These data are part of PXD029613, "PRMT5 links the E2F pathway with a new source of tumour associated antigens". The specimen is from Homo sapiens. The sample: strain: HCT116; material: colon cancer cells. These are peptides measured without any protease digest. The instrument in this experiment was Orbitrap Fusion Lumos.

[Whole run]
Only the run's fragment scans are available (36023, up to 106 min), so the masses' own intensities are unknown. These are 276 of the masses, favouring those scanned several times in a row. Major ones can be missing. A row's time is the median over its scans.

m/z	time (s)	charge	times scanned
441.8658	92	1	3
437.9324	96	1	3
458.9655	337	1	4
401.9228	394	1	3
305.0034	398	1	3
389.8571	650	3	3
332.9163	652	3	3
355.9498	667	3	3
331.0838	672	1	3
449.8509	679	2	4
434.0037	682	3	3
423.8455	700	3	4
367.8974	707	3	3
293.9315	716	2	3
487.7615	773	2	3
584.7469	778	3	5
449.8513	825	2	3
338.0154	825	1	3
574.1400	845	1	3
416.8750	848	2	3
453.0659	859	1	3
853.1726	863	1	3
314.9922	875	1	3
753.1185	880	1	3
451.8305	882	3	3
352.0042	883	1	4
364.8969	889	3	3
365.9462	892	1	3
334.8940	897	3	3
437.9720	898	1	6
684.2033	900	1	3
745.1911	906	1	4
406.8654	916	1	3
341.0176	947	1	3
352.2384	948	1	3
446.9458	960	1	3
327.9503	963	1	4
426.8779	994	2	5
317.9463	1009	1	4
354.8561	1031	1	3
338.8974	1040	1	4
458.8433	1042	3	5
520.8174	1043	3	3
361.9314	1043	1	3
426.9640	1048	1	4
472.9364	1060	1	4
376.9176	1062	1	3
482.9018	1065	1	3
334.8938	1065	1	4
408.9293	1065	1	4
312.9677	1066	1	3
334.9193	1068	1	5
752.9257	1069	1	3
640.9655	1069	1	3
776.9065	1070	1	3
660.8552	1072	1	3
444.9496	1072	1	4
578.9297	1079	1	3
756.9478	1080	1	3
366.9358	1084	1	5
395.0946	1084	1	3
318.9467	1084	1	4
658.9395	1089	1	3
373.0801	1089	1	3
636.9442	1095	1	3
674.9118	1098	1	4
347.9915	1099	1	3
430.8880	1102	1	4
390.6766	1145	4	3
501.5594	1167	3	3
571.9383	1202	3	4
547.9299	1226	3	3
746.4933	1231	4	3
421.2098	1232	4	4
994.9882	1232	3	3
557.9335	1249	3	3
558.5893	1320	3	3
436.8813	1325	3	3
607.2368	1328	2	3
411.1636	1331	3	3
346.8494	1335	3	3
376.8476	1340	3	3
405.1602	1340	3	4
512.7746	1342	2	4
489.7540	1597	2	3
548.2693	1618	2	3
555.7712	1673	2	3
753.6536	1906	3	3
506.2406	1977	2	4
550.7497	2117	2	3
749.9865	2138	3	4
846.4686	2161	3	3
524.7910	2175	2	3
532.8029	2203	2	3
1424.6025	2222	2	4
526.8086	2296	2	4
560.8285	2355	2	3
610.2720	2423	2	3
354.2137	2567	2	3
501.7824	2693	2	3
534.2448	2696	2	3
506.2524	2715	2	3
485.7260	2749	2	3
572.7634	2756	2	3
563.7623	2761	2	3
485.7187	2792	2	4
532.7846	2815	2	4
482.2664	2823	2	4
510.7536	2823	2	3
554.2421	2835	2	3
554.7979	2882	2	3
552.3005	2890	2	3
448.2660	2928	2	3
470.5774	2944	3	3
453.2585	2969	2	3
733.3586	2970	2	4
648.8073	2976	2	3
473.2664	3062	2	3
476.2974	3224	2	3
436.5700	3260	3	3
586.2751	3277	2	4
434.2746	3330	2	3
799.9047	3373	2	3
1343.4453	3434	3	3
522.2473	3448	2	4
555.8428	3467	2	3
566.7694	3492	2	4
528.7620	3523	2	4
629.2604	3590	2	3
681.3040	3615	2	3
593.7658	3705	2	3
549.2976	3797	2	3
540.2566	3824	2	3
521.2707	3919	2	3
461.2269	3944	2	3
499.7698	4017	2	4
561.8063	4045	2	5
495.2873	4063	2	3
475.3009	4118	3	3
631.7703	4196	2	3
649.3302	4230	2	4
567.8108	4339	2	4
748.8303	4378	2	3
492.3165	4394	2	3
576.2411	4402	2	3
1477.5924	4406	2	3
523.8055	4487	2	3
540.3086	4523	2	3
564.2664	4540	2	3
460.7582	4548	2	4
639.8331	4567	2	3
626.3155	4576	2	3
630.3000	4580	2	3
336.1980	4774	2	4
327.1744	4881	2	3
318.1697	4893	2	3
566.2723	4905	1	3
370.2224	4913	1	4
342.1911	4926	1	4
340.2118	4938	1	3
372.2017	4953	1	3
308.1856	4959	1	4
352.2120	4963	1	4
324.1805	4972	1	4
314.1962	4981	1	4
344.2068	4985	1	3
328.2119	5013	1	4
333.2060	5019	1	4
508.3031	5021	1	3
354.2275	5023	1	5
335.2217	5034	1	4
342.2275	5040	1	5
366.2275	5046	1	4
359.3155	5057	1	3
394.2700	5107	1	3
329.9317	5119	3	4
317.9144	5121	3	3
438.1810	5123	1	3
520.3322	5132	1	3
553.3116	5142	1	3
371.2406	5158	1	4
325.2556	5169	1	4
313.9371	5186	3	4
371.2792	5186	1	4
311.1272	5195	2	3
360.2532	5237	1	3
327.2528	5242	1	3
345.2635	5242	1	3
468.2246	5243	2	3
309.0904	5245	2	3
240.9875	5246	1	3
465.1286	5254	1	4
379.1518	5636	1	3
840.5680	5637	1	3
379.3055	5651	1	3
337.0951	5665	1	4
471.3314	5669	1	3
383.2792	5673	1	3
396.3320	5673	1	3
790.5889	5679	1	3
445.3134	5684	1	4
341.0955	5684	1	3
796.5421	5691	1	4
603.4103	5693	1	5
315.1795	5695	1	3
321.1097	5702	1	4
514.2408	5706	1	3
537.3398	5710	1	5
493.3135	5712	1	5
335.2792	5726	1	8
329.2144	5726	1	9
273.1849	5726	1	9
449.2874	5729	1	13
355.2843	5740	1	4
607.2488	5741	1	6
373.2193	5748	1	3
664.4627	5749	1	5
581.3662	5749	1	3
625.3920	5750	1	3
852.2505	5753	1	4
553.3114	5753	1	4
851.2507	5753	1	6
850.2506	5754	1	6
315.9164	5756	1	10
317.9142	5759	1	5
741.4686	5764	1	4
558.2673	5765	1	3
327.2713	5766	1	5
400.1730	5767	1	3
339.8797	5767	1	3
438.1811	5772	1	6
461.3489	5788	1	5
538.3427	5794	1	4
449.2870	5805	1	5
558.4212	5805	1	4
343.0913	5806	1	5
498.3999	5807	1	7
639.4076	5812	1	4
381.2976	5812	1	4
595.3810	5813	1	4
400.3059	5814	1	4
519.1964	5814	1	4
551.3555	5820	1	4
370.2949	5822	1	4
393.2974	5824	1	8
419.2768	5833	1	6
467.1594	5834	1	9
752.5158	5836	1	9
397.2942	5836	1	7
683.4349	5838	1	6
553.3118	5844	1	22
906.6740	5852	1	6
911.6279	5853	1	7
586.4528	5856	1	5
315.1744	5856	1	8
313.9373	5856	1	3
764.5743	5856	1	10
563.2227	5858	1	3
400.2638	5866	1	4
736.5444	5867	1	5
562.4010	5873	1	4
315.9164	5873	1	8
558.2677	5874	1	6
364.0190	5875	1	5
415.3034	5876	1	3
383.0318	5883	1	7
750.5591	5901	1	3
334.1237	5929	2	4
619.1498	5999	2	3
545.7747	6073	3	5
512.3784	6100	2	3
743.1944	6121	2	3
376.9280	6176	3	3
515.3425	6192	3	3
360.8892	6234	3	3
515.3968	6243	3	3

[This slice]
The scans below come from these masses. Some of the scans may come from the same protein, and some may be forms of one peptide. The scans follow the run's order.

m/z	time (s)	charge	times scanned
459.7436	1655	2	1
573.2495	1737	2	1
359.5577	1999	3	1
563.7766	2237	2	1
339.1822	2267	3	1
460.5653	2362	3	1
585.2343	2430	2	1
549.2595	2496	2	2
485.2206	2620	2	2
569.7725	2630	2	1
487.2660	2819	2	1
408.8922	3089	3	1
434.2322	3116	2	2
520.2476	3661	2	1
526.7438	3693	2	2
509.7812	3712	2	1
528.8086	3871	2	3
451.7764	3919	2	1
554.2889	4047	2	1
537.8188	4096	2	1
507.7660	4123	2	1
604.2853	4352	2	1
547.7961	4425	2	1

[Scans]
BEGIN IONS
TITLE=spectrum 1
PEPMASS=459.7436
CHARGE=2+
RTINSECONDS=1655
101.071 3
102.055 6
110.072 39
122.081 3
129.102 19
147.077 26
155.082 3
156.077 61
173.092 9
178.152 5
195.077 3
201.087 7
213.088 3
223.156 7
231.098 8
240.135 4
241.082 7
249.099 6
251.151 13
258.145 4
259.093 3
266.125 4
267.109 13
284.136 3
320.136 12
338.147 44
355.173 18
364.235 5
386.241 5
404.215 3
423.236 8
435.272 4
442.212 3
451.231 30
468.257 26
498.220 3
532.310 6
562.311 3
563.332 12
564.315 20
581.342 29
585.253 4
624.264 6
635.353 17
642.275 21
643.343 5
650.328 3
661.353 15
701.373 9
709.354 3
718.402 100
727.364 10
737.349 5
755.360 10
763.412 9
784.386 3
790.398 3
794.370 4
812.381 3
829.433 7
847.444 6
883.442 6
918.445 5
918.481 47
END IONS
Peptide: AEHLIAQH [0.99]
Protein: COP9 signalosome complex subunit 6 (COPS6, Q7L5N1)
Explained peaks:
- y1, 156.077
- y2, 284.136
- y3, 355.173
- y4, 468.257
- y5, 581.342
- y6, 718.402
- y7, 847.444
- b2, 201.087
- b3, 338.147
- b4, 451.231
- b5, 564.315
- b6, 635.353
- b7, 763.412
- y2-H2O, 266.125
- y2-NH3, 267.109
- y6-NH3, 701.373
- y7-H2O, 829.433
- b3-H2O, 320.136
- a2, 173.092
- a4, 423.236
- parent, 918.481
- HL-CO internal, 223.156
- HL internal, 251.151
- HLI internal, 364.235
- HLIA internal, 435.272
- immonium Q, 101.071
- immonium E, 102.055
- immonium H, 110.072
Probably co-isolated: EEEKSGLGA/2 at m/z 460.22, with y2 147.077, b2 259.093, y5 404.215, y6 532.310, y7 661.353, y8 790.398

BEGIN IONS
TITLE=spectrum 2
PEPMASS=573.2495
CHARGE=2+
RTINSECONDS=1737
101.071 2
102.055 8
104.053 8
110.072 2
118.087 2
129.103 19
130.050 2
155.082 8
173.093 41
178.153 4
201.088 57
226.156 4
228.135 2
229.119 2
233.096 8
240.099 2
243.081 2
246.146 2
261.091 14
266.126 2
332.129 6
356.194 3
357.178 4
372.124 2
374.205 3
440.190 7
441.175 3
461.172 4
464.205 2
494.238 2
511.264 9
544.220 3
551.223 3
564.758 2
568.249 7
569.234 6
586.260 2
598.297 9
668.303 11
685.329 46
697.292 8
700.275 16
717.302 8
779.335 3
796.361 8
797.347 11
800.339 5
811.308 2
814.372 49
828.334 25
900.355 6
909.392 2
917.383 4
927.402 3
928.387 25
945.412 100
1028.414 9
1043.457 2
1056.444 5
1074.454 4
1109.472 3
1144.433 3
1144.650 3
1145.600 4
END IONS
Peptide: AEMESSHQQV [0.99]
Protein: TRIO and F-actin-binding protein (TRIOBP, Q9H2D6)
Explained peaks:
- y1, 118.087
- y2, 246.146
- y3, 374.205
- y4, 511.264
- y5, 598.297
- y6, 685.329
- y7, 814.372
- y8, 945.412
- y9, 1074.454
- b2, 201.088
- b3, 332.129
- b4, 461.172
- b8, 900.355
- b9, 1028.414
- y2-H2O, 228.135
- y2-NH3, 229.119
- y3-H2O, 356.194
- y3-NH3, 357.178
- y4-NH3, 494.238
- y6-NH3, 668.303
- y7-H2O, 796.361
- y7-NH3, 797.347
- y8-H2O, 927.402
- y8-NH3, 928.387
- y8-H2O++, 464.205
- y9-H2O, 1056.444
- a2, 173.093
- EM-CO internal, 233.096
- EM-H2O internal, 243.081
- EM internal, 261.091
- HQ internal, 266.126
- SSHQ internal, 440.190
- ESSH internal, 441.175
- immonium Q, 101.071
- immonium E, 102.055
- immonium M, 104.053
- immonium H, 110.072

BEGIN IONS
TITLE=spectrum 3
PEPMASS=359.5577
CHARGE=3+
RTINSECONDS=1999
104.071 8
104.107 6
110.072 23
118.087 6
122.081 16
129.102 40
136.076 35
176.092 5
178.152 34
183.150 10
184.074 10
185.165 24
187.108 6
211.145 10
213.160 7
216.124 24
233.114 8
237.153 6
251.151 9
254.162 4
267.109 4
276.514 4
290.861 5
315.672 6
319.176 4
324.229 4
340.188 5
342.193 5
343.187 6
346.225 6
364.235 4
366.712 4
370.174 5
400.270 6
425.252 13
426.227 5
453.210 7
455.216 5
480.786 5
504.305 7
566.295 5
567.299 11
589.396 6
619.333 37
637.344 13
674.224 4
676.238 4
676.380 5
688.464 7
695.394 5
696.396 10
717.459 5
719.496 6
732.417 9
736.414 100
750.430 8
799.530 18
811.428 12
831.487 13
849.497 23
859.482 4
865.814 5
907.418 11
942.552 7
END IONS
Peptide: KVLPRIHDV [0.99]
Protein: Leucine-rich PPR motif-containing protein, mitochondrial (LRPPRC, P42704)
Explained peaks:
- y1, 118.087
- y2, 233.114
- y3, 370.174
- y6, 736.414
- y7, 849.497
- y7++, 425.252
- y7-H2O, 831.487
- b2-NH3, 211.145
- b3-NH3, 324.229
- b8-NH3, 942.552
- PRIH internal, 504.305
- PRIHD internal, 619.333
- immonium H, 110.072

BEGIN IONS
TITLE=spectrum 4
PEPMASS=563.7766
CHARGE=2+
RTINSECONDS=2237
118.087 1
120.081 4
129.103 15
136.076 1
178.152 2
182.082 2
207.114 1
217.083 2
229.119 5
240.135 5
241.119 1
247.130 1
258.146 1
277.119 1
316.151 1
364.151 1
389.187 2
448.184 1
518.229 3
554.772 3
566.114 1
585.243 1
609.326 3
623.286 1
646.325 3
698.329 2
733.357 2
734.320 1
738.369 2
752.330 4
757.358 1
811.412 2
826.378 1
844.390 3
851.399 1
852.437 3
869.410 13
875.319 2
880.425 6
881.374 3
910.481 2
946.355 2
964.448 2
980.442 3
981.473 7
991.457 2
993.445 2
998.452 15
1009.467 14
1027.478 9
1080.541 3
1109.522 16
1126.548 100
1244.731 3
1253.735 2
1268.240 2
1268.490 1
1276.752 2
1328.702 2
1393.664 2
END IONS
Peptide: KEMEKSFEV [0.99]
Protein: Protein CDV3 homolog (CDV3, Q9UKY7)
Explained peaks:
- y1, 118.087
- y2, 247.130
- y5, 609.326
- y6, 738.369
- y7, 869.410
- y8, 998.452
- b2, 258.146
- b3, 389.187
- b4, 518.229
- b5, 646.325
- b6, 733.357
- b7, 880.425
- b8, 1009.467
- y2-H2O, 229.119
- y7-H2O, 851.399
- y8-H2O, 980.442
- b2-H2O, 240.135
- b2-NH3, 241.119
- b8-H2O, 991.457
- a8, 981.473
- parent-H2O++, 554.772
- parent, 1126.548
- SFE internal, 364.151
- immonium F, 120.081
Probably co-isolated: SEVILHHEY/2 at m/z 563.78, with y1 182.082, b2 217.083, b3 316.151, y3 448.184, y4 585.243, y5 698.329, y6 811.412, y7 910.481

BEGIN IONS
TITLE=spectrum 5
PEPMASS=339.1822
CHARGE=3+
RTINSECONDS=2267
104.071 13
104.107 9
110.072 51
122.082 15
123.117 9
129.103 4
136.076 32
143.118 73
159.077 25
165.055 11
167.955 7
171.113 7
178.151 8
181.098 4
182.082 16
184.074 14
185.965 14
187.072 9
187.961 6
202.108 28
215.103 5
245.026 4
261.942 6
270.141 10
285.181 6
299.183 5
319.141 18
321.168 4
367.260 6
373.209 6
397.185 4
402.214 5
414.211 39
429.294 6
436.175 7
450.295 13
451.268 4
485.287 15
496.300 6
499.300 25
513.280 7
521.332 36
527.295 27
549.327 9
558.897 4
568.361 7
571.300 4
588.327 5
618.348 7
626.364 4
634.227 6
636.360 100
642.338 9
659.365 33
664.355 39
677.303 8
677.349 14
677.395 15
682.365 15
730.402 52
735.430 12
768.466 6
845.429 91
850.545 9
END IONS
Peptide: AVDAARLHY [0.99]
Protein: WASH complex subunit 4 (WASHC4, Q2M389)
Explained peaks:
- y1, 182.082
- y2, 319.141
- y4, 588.327
- y5, 659.365
- y6, 730.402
- y7, 845.429
- b2, 171.113
- y4-NH3, 571.300
- y5-NH3, 642.338
- y7-H2O++, 414.211
- a2, 143.118
- DA-CO internal, 159.077
- DA internal, 187.072
- VD internal, 215.103
- AAR internal, 299.183
- immonium H, 110.072
- immonium Y, 136.076

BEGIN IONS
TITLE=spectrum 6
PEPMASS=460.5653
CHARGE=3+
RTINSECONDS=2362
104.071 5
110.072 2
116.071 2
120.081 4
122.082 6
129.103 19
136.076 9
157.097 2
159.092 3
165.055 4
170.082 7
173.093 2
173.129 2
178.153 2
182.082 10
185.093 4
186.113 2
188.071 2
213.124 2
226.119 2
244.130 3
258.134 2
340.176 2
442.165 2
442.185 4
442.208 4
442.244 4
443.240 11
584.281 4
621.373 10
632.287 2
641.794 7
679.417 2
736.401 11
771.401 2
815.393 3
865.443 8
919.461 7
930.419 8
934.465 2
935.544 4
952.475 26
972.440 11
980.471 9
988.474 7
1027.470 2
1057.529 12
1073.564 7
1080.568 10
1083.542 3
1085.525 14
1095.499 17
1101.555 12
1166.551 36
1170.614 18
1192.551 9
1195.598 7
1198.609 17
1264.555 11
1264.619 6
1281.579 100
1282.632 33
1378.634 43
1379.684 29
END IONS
Peptide: PSDKSEDGRLIY [0.99]
Protein: Transmembrane protein 70, mitochondrial (TMEM70, Q9BUB7)
Explained peaks:
- y1, 182.082
- y5, 621.373
- y6, 736.401
- y7, 865.443
- y8, 952.475
- y9, 1080.568
- y10, 1195.598
- y11, 1282.632
- b2, 185.093
- b9, 972.440
- b10, 1085.525
- b11, 1198.609
- y8-H2O, 934.465
- y11-H2O, 1264.619
- a2, 157.097
- a10, 1057.529
- a11, 1170.614
- parent, 1379.684
- DGRL internal, 442.244
- immonium Y, 136.076

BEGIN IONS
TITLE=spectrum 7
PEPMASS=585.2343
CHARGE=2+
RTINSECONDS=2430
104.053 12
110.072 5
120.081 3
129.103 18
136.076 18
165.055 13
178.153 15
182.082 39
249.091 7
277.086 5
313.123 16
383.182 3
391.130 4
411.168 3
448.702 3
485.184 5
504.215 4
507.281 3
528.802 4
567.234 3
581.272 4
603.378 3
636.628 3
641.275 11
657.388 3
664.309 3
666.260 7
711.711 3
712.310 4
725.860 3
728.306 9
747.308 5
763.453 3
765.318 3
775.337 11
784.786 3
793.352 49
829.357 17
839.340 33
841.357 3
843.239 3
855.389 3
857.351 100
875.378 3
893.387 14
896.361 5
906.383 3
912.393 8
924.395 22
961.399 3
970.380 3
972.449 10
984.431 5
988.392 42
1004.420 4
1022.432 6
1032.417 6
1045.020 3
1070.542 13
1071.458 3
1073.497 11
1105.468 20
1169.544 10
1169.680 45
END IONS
Peptide: M[+15.9949]ENIHSEMY [0.99]
Protein: Ribonucleoside-diphosphate reductase subunit M2 (RRM2, P31350)
Explained peaks:
- y1, 182.082
- y2, 313.123
- y5, 666.260
- y7, 893.387
- y8, 1022.432
- b2, 277.086
- b3, 391.130
- b4, 504.215
- b5, 641.275
- b6, 728.306
- b7, 857.351
- b8, 988.392
- y7-H2O, 875.378
- y8-H2O, 1004.420
- b6-CH4SO, 664.309
- b7-CH4SO, 793.352
- b7-H2O, 839.340
- b8-CH4SO, 924.395
- b8-H2O, 970.380
- a2, 249.091
- a7, 829.357
- HSEM internal, 485.184
- immonium M, 104.053
- immonium H, 110.072
- immonium Y, 136.076

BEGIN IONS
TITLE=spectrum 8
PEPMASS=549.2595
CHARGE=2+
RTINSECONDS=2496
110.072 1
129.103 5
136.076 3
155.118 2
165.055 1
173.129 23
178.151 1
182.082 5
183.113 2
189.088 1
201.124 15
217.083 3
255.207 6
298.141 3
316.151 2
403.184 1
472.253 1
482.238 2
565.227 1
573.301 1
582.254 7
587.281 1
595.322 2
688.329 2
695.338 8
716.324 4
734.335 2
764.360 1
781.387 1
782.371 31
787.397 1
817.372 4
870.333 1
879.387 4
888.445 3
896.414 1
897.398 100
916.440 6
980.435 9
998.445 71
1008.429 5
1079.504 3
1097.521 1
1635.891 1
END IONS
Peptide: VTDSIRDEY [0.99]
Protein: Dynamin-1-like protein (DNM1L, O00429)
Explained peaks:
- y1, 182.082
- y4, 582.254
- y5, 695.338
- y6, 782.371
- y7, 897.398
- y8, 998.445
- b2, 201.124
- b3, 316.151
- b4, 403.184
- b7, 787.397
- b8, 916.440
- y4-NH3, 565.227
- y6-H2O, 764.360
- y7-H2O, 879.387
- y8-H2O, 980.435
- b2-H2O, 183.113
- b3-H2O, 298.141
- a2, 173.129
- a8, 888.445
- parent, 1097.521
- TD-CO internal, 189.088
- TD internal, 217.083
- DSIR internal, 472.253
- immonium Y, 136.076

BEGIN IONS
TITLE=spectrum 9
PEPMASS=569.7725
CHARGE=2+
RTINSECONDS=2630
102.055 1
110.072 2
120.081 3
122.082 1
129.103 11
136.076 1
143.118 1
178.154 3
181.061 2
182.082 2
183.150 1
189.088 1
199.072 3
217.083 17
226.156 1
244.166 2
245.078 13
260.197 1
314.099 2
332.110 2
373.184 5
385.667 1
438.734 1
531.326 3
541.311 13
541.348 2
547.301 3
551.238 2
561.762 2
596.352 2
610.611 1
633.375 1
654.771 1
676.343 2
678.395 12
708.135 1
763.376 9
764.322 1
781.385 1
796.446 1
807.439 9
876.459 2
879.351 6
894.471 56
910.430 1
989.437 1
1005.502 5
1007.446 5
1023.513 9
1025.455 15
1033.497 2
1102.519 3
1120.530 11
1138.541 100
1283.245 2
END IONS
Peptide: DESEFRDKL [0.99]
Protein: Integrin alpha-V (ITGAV, P06756)
Explained peaks:
- y2, 260.197
- y4, 531.326
- y5, 678.395
- y6, 807.439
- y7, 894.471
- y8, 1023.513
- b2, 245.078
- b3, 332.110
- b6, 764.322
- b7, 879.351
- b8, 1007.446
- y7-H2O, 876.459
- y7-H2O++, 438.734
- y8-H2O, 1005.502
- b3-H2O, 314.099
- b8-H2O, 989.437
- a2, 217.083
- parent, 1138.541
- FRDK internal, 547.301
- immonium E, 102.055
- immonium F, 120.081

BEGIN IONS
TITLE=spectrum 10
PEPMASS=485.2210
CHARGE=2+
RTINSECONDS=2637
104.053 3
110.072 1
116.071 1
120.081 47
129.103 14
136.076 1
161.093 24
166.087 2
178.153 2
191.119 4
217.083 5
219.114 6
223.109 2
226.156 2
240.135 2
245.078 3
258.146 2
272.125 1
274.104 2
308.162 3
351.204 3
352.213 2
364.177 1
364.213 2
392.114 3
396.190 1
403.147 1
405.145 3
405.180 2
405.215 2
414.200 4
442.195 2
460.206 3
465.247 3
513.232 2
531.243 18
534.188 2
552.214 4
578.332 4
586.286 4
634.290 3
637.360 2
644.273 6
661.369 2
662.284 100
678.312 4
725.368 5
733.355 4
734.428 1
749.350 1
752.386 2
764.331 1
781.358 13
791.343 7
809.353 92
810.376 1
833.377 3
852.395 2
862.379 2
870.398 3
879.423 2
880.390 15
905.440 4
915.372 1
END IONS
Peptide: KESDAMFAA [0.99]
Protein: Hepatocyte growth factor-regulated tyrosine kinase substrate (HGS, O14964)
Explained peaks:
- y2, 161.093
- y3, 308.162
- b2, 258.146
- b4, 460.206
- b5, 531.243
- b6, 662.284
- b7, 809.353
- b7++, 405.180
- b8, 880.390
- b2-H2O, 240.135
- b4-H2O, 442.195
- b5-H2O, 513.232
- b6-H2O, 644.273
- b7-H2O, 791.343
- b8-H2O, 862.379
- a6, 634.290
- a7, 781.358
- a8, 852.395
- FA-CO internal, 191.119
- ES internal, 217.083
- FA internal, 219.114
- SDA internal, 274.104
- ESDA internal, 403.147
- SDAM internal, 405.145
- immonium M, 104.053
- immonium F, 120.081

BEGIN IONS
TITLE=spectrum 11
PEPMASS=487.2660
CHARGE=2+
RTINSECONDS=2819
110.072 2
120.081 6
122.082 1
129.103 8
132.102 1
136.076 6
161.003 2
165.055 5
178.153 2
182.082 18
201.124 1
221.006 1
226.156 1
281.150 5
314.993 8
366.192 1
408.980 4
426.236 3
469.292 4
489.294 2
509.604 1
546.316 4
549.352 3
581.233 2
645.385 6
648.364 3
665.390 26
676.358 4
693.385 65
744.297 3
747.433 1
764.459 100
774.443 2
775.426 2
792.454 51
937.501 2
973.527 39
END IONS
Peptide: KRGFGFVY [0.99]
Protein: Heterogeneous nuclear ribonucleoprotein A0 (HNRNPA0, Q13151)
Explained peaks:
- y1, 182.082
- y2, 281.150
- b4, 489.294
- b5, 546.316
- b6, 693.385
- b7, 792.454
- b6-NH3, 676.358
- b7-H2O, 774.443
- b7-NH3, 775.426
- a6, 665.390
- a7, 764.459
- parent, 973.527
- immonium F, 120.081
- immonium Y, 136.076

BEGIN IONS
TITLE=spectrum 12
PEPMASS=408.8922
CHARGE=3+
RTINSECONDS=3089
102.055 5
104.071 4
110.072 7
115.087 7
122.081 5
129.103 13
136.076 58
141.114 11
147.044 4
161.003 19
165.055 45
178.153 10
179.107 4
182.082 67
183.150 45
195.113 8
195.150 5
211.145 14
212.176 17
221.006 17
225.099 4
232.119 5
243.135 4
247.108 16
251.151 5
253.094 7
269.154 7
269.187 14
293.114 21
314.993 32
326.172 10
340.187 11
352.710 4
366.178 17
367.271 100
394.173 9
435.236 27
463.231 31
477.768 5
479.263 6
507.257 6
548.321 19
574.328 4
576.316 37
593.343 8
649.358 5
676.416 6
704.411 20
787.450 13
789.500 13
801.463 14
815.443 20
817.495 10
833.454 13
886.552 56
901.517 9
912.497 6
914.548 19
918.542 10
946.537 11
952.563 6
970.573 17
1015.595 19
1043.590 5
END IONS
Peptide: PLDHLKPLEY [0.99]
Protein: Unhealthy ribosome biogenesis protein 2 homolog (URB2, Q14146)
Explained peaks:
- y1, 182.082
- y5, 649.358
- b2, 211.145
- b3, 326.172
- b4, 463.231
- b4++, 232.119
- b5, 576.316
- b6, 704.411
- b6++, 352.710
- b7, 801.463
- b8, 914.548
- b9, 1043.590
- y2-H2O, 293.114
- a2, 183.150
- a4, 435.236
- a5, 548.321
- a6, 676.416
- a8, 886.552
- a9, 1015.595
- PLE internal, 340.187
- LDH internal, 366.178
- LDHL internal, 479.263
- immonium E, 102.055
- immonium H, 110.072
- immonium Y, 136.076

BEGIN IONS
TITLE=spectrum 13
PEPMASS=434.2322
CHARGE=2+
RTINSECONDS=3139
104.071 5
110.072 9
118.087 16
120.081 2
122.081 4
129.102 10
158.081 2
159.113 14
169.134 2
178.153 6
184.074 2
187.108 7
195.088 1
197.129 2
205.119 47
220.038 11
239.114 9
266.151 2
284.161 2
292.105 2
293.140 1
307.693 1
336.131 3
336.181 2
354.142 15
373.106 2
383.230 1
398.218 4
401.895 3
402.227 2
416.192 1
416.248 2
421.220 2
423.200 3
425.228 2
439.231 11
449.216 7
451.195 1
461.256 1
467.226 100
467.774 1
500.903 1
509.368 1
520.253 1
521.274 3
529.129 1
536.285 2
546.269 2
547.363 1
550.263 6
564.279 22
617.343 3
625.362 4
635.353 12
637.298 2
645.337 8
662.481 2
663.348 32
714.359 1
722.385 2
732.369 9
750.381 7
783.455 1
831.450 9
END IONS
Peptide: HTDLPVSV [0.99]
Protein: COP9 signalosome complex subunit 6 (COPS6, Q7L5N1)
Explained peaks:
- y1, 118.087
- y2, 205.119
- b2, 239.114
- b3, 354.142
- b4, 467.226
- b5, 564.279
- b6, 663.348
- b7, 750.381
- y2-H2O, 187.108
- y4-H2O, 383.230
- b3-H2O, 336.131
- b4-H2O, 449.216
- b5-H2O, 546.269
- b6-H2O, 645.337
- b7-H2O, 732.369
- a4, 439.231
- a5, 536.285
- a6, 635.353
- a7, 722.385
- parent-H2O++, 425.228
- PV-CO internal, 169.134
- PV internal, 197.129
- PVS-H2O internal, 266.151
- PVS internal, 284.161
- immonium H, 110.072

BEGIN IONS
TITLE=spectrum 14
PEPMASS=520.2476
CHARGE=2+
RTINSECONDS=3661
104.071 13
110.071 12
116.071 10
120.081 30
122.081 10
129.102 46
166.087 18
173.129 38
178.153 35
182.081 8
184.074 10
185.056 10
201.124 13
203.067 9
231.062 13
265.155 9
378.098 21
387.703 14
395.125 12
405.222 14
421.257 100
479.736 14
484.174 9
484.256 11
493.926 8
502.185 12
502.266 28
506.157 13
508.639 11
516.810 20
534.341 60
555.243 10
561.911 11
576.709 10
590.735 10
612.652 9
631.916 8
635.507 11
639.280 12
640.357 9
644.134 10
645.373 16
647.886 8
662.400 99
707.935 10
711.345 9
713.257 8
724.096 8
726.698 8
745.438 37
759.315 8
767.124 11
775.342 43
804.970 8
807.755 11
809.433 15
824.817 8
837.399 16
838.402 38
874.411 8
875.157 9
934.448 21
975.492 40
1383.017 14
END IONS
Peptide: DDM[+15.9949]QIRVF [0.99]
Protein: Coatomer subunit beta' (COPB2, P35606)
Explained peaks:
- y1, 166.087
- y2, 265.155
- y3, 421.257
- y4, 534.341
- y5, 662.400
- y6, 809.433
- y6++, 405.222
- b2, 231.062
- b3, 378.098
- b4, 506.157
- b6, 775.342
- b7, 874.411
- y5-NH3, 645.373
- y6-CH4SO, 745.438
- b5-CH4SO, 555.243
- b6-CH4SO, 711.345
- a2, 203.067
- immonium F, 120.081

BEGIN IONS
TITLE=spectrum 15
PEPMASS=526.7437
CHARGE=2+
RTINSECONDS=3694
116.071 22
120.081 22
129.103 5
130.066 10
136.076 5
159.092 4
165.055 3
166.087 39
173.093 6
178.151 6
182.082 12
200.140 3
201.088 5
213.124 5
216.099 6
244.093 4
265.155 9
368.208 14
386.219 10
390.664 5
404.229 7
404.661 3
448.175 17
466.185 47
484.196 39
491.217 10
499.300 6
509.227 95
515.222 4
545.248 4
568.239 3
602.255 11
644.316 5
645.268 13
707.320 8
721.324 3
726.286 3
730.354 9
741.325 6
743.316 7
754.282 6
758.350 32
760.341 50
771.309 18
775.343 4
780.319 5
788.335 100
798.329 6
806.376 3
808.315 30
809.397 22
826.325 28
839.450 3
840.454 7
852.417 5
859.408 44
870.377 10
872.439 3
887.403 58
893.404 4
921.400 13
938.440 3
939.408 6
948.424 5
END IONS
Peptide: NEDRSWVF [0.99]
Protein: Glutamine amidotransferase-like class 1 domain-containing protein 1 (GATD1, Q8NB37)
Explained peaks:
- y1, 166.087
- y2, 265.155
- y6, 809.397
- y7, 938.440
- b2, 244.093
- b4, 515.222
- b5, 602.255
- b6, 788.335
- b7, 887.403
- b6-NH3, 771.309
- b7-NH3, 870.377
- a2, 216.099
- a6, 760.341
- a7, 859.408
- DRSW internal, 545.248
- immonium F, 120.081
- immonium W, 159.092

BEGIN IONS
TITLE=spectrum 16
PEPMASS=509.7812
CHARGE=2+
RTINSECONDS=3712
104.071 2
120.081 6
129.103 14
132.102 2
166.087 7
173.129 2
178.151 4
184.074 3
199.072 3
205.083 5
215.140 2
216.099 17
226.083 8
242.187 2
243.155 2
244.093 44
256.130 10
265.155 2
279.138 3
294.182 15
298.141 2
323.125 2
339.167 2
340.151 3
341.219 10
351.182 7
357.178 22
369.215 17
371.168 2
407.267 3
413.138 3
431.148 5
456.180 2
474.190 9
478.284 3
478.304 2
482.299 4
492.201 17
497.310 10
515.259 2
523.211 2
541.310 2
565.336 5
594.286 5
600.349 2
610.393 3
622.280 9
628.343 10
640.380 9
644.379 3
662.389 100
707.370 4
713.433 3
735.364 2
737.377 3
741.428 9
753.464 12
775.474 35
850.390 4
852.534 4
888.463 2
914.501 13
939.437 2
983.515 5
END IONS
Peptide: NELPSAIKF [0.99]
Protein: Sodium-coupled neutral amino acid symporter 1 (SLC38A1, Q9H2H9)
Explained peaks:
- y1, 166.087
- y2, 294.182
- y3, 407.267
- y4, 478.304
- y5, 565.336
- y6, 662.389
- y7, 775.474
- b2, 244.093
- b3, 357.178
- y6-H2O, 644.379
- b2-H2O, 226.083
- b3-H2O, 339.167
- b3-NH3, 340.151
- b6-H2O, 594.286
- b7-H2O, 707.370
- a2, 216.099
- IK internal, 242.187
- PSA internal, 256.130
- LPSA internal, 369.215
- PSAIK internal, 497.310
- immonium F, 120.081

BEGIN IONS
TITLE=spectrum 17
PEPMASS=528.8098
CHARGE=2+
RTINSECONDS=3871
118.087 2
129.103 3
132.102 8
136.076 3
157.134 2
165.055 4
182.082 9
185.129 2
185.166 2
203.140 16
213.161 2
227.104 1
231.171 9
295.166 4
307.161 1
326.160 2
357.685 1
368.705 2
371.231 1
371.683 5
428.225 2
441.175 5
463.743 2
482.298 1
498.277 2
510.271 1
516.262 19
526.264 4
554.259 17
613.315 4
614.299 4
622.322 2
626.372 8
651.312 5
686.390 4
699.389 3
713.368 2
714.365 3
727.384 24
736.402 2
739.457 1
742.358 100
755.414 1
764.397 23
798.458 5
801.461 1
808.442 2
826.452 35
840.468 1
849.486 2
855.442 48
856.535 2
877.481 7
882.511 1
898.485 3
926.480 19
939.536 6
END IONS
Peptide: AEKGPMIVLV [0.99]
Protein: Cell division control protein 6 homolog (CDC6, Q99741)
Explained peaks:
- y1, 118.087
- y2, 231.171
- y8, 856.535
- b6, 614.299
- b7, 727.384
- b8, 826.452
- b9, 939.536
- y2-H2O, 213.161
- b8-H2O, 808.442
- a7, 699.389
- a8, 798.458
Probably co-isolated: STDHIPILY/2 at m/z 529.78, with y1 182.082, y2 295.166, b4 441.175, b5 554.259, b6 651.312, b7 764.397, b8 877.481

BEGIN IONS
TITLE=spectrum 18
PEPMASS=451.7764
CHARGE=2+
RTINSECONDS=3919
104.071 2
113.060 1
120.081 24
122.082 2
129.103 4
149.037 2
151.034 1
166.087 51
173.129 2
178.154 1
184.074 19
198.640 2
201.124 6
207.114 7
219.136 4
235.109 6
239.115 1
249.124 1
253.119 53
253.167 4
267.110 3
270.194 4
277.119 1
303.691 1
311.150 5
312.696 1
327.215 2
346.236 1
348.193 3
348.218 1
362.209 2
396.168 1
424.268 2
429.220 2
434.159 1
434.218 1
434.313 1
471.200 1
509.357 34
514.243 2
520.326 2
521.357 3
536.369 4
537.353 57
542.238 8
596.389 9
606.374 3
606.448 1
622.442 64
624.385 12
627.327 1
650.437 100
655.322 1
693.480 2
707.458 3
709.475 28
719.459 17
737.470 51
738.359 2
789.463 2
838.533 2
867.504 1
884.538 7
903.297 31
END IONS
Peptide: IRGPILSF [0.99]
Protein: Replication factor C subunit 5 (RFC5, P40937)
Explained peaks:
- y1, 166.087
- y2, 253.119
- y7, 789.463
- b2, 270.194
- b3, 327.215
- b4, 424.268
- b5, 537.353
- b6, 650.437
- b7, 737.470
- y2-H2O, 235.109
- y3-H2O, 348.193
- b2-NH3, 253.167
- b5-NH3, 520.326
- b7-H2O, 719.459
- a5, 509.357
- a6, 622.442
- a7, 709.475
- LS-CO internal, 173.129
- LS internal, 201.124
- immonium F, 120.081

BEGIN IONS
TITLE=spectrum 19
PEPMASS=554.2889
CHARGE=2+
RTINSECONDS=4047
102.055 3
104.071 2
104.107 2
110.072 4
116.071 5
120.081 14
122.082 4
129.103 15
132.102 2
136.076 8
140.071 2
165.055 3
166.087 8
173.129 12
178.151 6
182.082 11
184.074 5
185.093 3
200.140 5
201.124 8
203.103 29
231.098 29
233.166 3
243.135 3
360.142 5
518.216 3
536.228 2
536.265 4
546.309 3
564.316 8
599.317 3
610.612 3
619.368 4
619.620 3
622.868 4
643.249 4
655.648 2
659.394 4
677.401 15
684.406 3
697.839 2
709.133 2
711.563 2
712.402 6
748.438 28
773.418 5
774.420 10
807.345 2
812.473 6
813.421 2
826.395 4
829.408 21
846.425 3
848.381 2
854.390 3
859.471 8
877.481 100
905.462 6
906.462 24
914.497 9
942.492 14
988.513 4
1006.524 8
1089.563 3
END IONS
Peptide: TEEALRELF [0.99]
Protein: Rho GTPase-activating protein 19 (ARHGAP19, Q14CB8)
Explained peaks:
- y1, 166.087
- y4, 564.316
- y5, 677.401
- y6, 748.438
- y7, 877.481
- y8, 1006.524
- b2, 231.098
- b3, 360.142
- b7, 829.408
- b8, 942.492
- y4-H2O, 546.309
- y5-H2O, 659.394
- y7-H2O, 859.471
- y8-H2O, 988.513
- a2, 203.103
- a8, 914.497
- EL internal, 243.135
- immonium E, 102.055
- immonium F, 120.081

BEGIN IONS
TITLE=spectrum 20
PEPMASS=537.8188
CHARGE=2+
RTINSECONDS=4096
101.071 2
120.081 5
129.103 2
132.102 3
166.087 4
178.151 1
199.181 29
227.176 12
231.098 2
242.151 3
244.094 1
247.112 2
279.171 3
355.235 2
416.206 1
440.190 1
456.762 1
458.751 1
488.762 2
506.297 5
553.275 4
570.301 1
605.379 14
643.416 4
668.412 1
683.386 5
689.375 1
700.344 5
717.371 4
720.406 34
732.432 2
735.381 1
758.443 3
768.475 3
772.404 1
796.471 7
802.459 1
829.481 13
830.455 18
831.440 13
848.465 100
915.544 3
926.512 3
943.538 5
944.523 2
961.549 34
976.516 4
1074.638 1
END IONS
Peptide: ILQDGRIFI [0.99]
Protein: Small nuclear ribonucleoprotein-associated proteins B and B' (SNRPB, P14678) (or a close relative)
Explained peaks:
- y1, 132.102
- y2, 279.171
- y5, 605.379
- y6, 720.406
- y7, 848.465
- y8, 961.549
- b2, 227.176
- b3, 355.235
- b6, 683.386
- b7, 796.471
- b8, 943.538
- y7-H2O, 830.455
- y7-NH3, 831.440
- y8-NH3, 944.523
- b8-NH3, 926.512
- a2, 199.181
- a7, 768.475
- a8, 915.544
- parent, 1074.638
- LQ internal, 242.151
- QD internal, 244.094
- immonium Q, 101.071
- immonium F, 120.081
Probably co-isolated: VM[+15.9949]ADIRELI/2 at m/z 538.29, with b2 247.112, y5 643.416, y6 758.443, y7 829.481, y8 976.516

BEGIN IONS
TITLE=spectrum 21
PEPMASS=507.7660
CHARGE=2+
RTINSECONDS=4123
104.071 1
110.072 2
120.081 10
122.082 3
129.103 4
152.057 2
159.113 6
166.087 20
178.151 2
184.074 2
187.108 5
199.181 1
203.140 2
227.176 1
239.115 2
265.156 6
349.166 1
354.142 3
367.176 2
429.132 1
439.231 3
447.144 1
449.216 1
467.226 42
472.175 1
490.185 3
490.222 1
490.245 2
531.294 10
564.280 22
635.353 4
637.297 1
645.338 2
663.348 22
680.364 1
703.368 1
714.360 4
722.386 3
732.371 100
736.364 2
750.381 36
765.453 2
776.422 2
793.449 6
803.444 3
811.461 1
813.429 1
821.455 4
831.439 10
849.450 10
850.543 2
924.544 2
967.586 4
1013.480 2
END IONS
Relative to scan 13, the neutral mass is about 147.07 Da heavier. Shared peaks include scan 13's b2, b3, b4, b5, b6 and b7. Moved by the same mass: that scan's y1 to 265.156 (y2 here).
Peptide: HTDLPVSVF [0.99]
Protein: COP9 signalosome complex subunit 6 (COPS6, Q7L5N1)
Explained peaks:
- y1, 166.087
- y2, 265.156
- y7, 776.422
- b2, 239.115
- b3, 354.142
- b4, 467.226
- b5, 564.280
- b6, 663.348
- b7, 750.381
- b8, 849.450
- b4-H2O, 449.216
- b6-H2O, 645.338
- b7-H2O, 732.371
- b8-H2O, 831.439
- a4, 439.231
- a6, 635.353
- a7, 722.386
- a8, 821.455
- VS-CO internal, 159.113
- VS internal, 187.108
- immonium H, 110.072
- immonium F, 120.081

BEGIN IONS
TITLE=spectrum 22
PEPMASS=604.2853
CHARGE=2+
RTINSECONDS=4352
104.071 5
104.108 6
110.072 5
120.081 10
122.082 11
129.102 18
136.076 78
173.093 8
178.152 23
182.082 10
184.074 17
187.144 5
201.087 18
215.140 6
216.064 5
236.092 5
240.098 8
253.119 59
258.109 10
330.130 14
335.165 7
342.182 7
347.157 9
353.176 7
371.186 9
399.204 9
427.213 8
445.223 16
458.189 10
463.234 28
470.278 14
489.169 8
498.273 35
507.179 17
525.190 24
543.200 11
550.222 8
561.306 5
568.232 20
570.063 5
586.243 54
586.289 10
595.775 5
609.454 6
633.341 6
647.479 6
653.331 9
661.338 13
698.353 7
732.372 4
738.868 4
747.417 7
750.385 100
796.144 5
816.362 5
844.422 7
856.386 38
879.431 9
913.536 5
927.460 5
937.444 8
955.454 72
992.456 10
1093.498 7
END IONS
Peptide: AEEQPPFGVYA [0.99]
Protein: Anaphase-promoting complex subunit 2 (ANAPC2, Q9UJX6)
Explained peaks:
- y2, 253.119
- y6, 653.331
- y7, 750.385
- b2, 201.087
- b3, 330.130
- b4, 458.189
- b8, 856.386
- b9, 955.454
- b9-H2O, 937.444
- a2, 173.093
- a9, 927.460
- parent-NH3++, 595.775
- EQ-H2O internal, 240.098
- EQ internal, 258.109
- PPF internal, 342.182
- PPFG internal, 399.204
- PPFGV internal, 498.273
- PPFGVY internal, 661.338
- immonium F, 120.081
- immonium Y, 136.076

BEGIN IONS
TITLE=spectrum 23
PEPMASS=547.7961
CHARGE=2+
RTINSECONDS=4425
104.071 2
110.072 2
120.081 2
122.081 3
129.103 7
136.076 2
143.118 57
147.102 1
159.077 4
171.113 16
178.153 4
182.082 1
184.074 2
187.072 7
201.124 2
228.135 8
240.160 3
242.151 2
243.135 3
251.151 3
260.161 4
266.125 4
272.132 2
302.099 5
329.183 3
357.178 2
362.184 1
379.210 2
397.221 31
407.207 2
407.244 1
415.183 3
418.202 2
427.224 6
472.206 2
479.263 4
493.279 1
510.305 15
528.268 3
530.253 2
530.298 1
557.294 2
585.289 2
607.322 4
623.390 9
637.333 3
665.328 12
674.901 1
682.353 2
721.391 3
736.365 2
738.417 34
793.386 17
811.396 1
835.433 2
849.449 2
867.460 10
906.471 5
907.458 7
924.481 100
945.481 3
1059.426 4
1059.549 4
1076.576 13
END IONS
Peptide: GLGEDIIHQL [0.99]
Protein: WD repeat-containing protein 75 (WDR75, Q8IWA0)
Explained peaks:
- y2, 260.161
- y3, 397.221
- y4, 510.305
- y5, 623.390
- y6, 738.417
- y7, 867.460
- y8, 924.481
- b2, 171.113
- b3, 228.135
- b4, 357.178
- b5, 472.206
- b6, 585.289
- b8, 835.433
- y2-H2O, 242.151
- y2-NH3, 243.135
- y3-H2O, 379.210
- y4-NH3, 493.279
- y6-NH3, 721.391
- y7-H2O, 849.449
- y8-H2O, 906.471
- y8-NH3, 907.458
- b9-H2O, 945.481
- a2, 143.118
- a4, 329.183
- a6, 557.294
- GE-CO internal, 159.077
- GE internal, 187.072
- IH internal, 251.151
- HQ internal, 266.125
- GED internal, 302.099
- LGED internal, 415.183
- DIIH internal, 479.263
- immonium H, 110.072

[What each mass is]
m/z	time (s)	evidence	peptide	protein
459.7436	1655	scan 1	AEHLIAQH	COPS6
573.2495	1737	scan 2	AEMESSHQQV	TRIOBP
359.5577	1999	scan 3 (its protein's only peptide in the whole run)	KVLPRIHDV	LRPPRC (rests on one peptide)
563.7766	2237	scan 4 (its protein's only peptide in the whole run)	KEMEKSFEV	CDV3 (rests on one peptide)
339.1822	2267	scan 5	AVDAARLHY	WASHC4
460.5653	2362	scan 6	PSDKSEDGRLIY	TMEM70
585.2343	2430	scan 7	M[+15.9949]ENIHSEMY	RRM2
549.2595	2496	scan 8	VTDSIRDEY	DNM1L
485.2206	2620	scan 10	KESDAMFAA	HGS
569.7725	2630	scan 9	DESEFRDKL	ITGAV
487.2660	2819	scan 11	KRGFGFVY	HNRNPA0
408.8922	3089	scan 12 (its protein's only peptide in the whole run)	PLDHLKPLEY	URB2 (rests on one peptide)
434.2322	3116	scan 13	HTDLPVSV	COPS6
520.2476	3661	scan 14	DDM[+15.9949]QIRVF	COPB2
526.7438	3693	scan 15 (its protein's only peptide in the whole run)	NEDRSWVF	GATD1 (rests on one peptide)
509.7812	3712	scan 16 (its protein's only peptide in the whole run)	NELPSAIKF	SLC38A1 (rests on one peptide)
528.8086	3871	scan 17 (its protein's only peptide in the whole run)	AEKGPMIVLV	CDC6 (rests on one peptide)
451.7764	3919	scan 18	IRGPILSF	RFC5
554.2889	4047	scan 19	TEEALRELF	ARHGAP19
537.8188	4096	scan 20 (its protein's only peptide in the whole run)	ILQDGRIFI	SNRPB (or a close relative) (rests on one peptide)
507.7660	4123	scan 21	HTDLPVSVF	COPS6
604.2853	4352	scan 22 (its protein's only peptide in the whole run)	AEEQPPFGVYA	ANAPC2 (rests on one peptide)
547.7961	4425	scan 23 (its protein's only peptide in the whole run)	GLGEDIIHQL	WDR75 (rests on one peptide)

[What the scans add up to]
- Scans 1, 13 and 21: 3 peptides of COP9 signalosome complex subunit 6 (COPS6, Q7L5N1). These scans cover residues 160-168 and 218-225 of its 327 residues.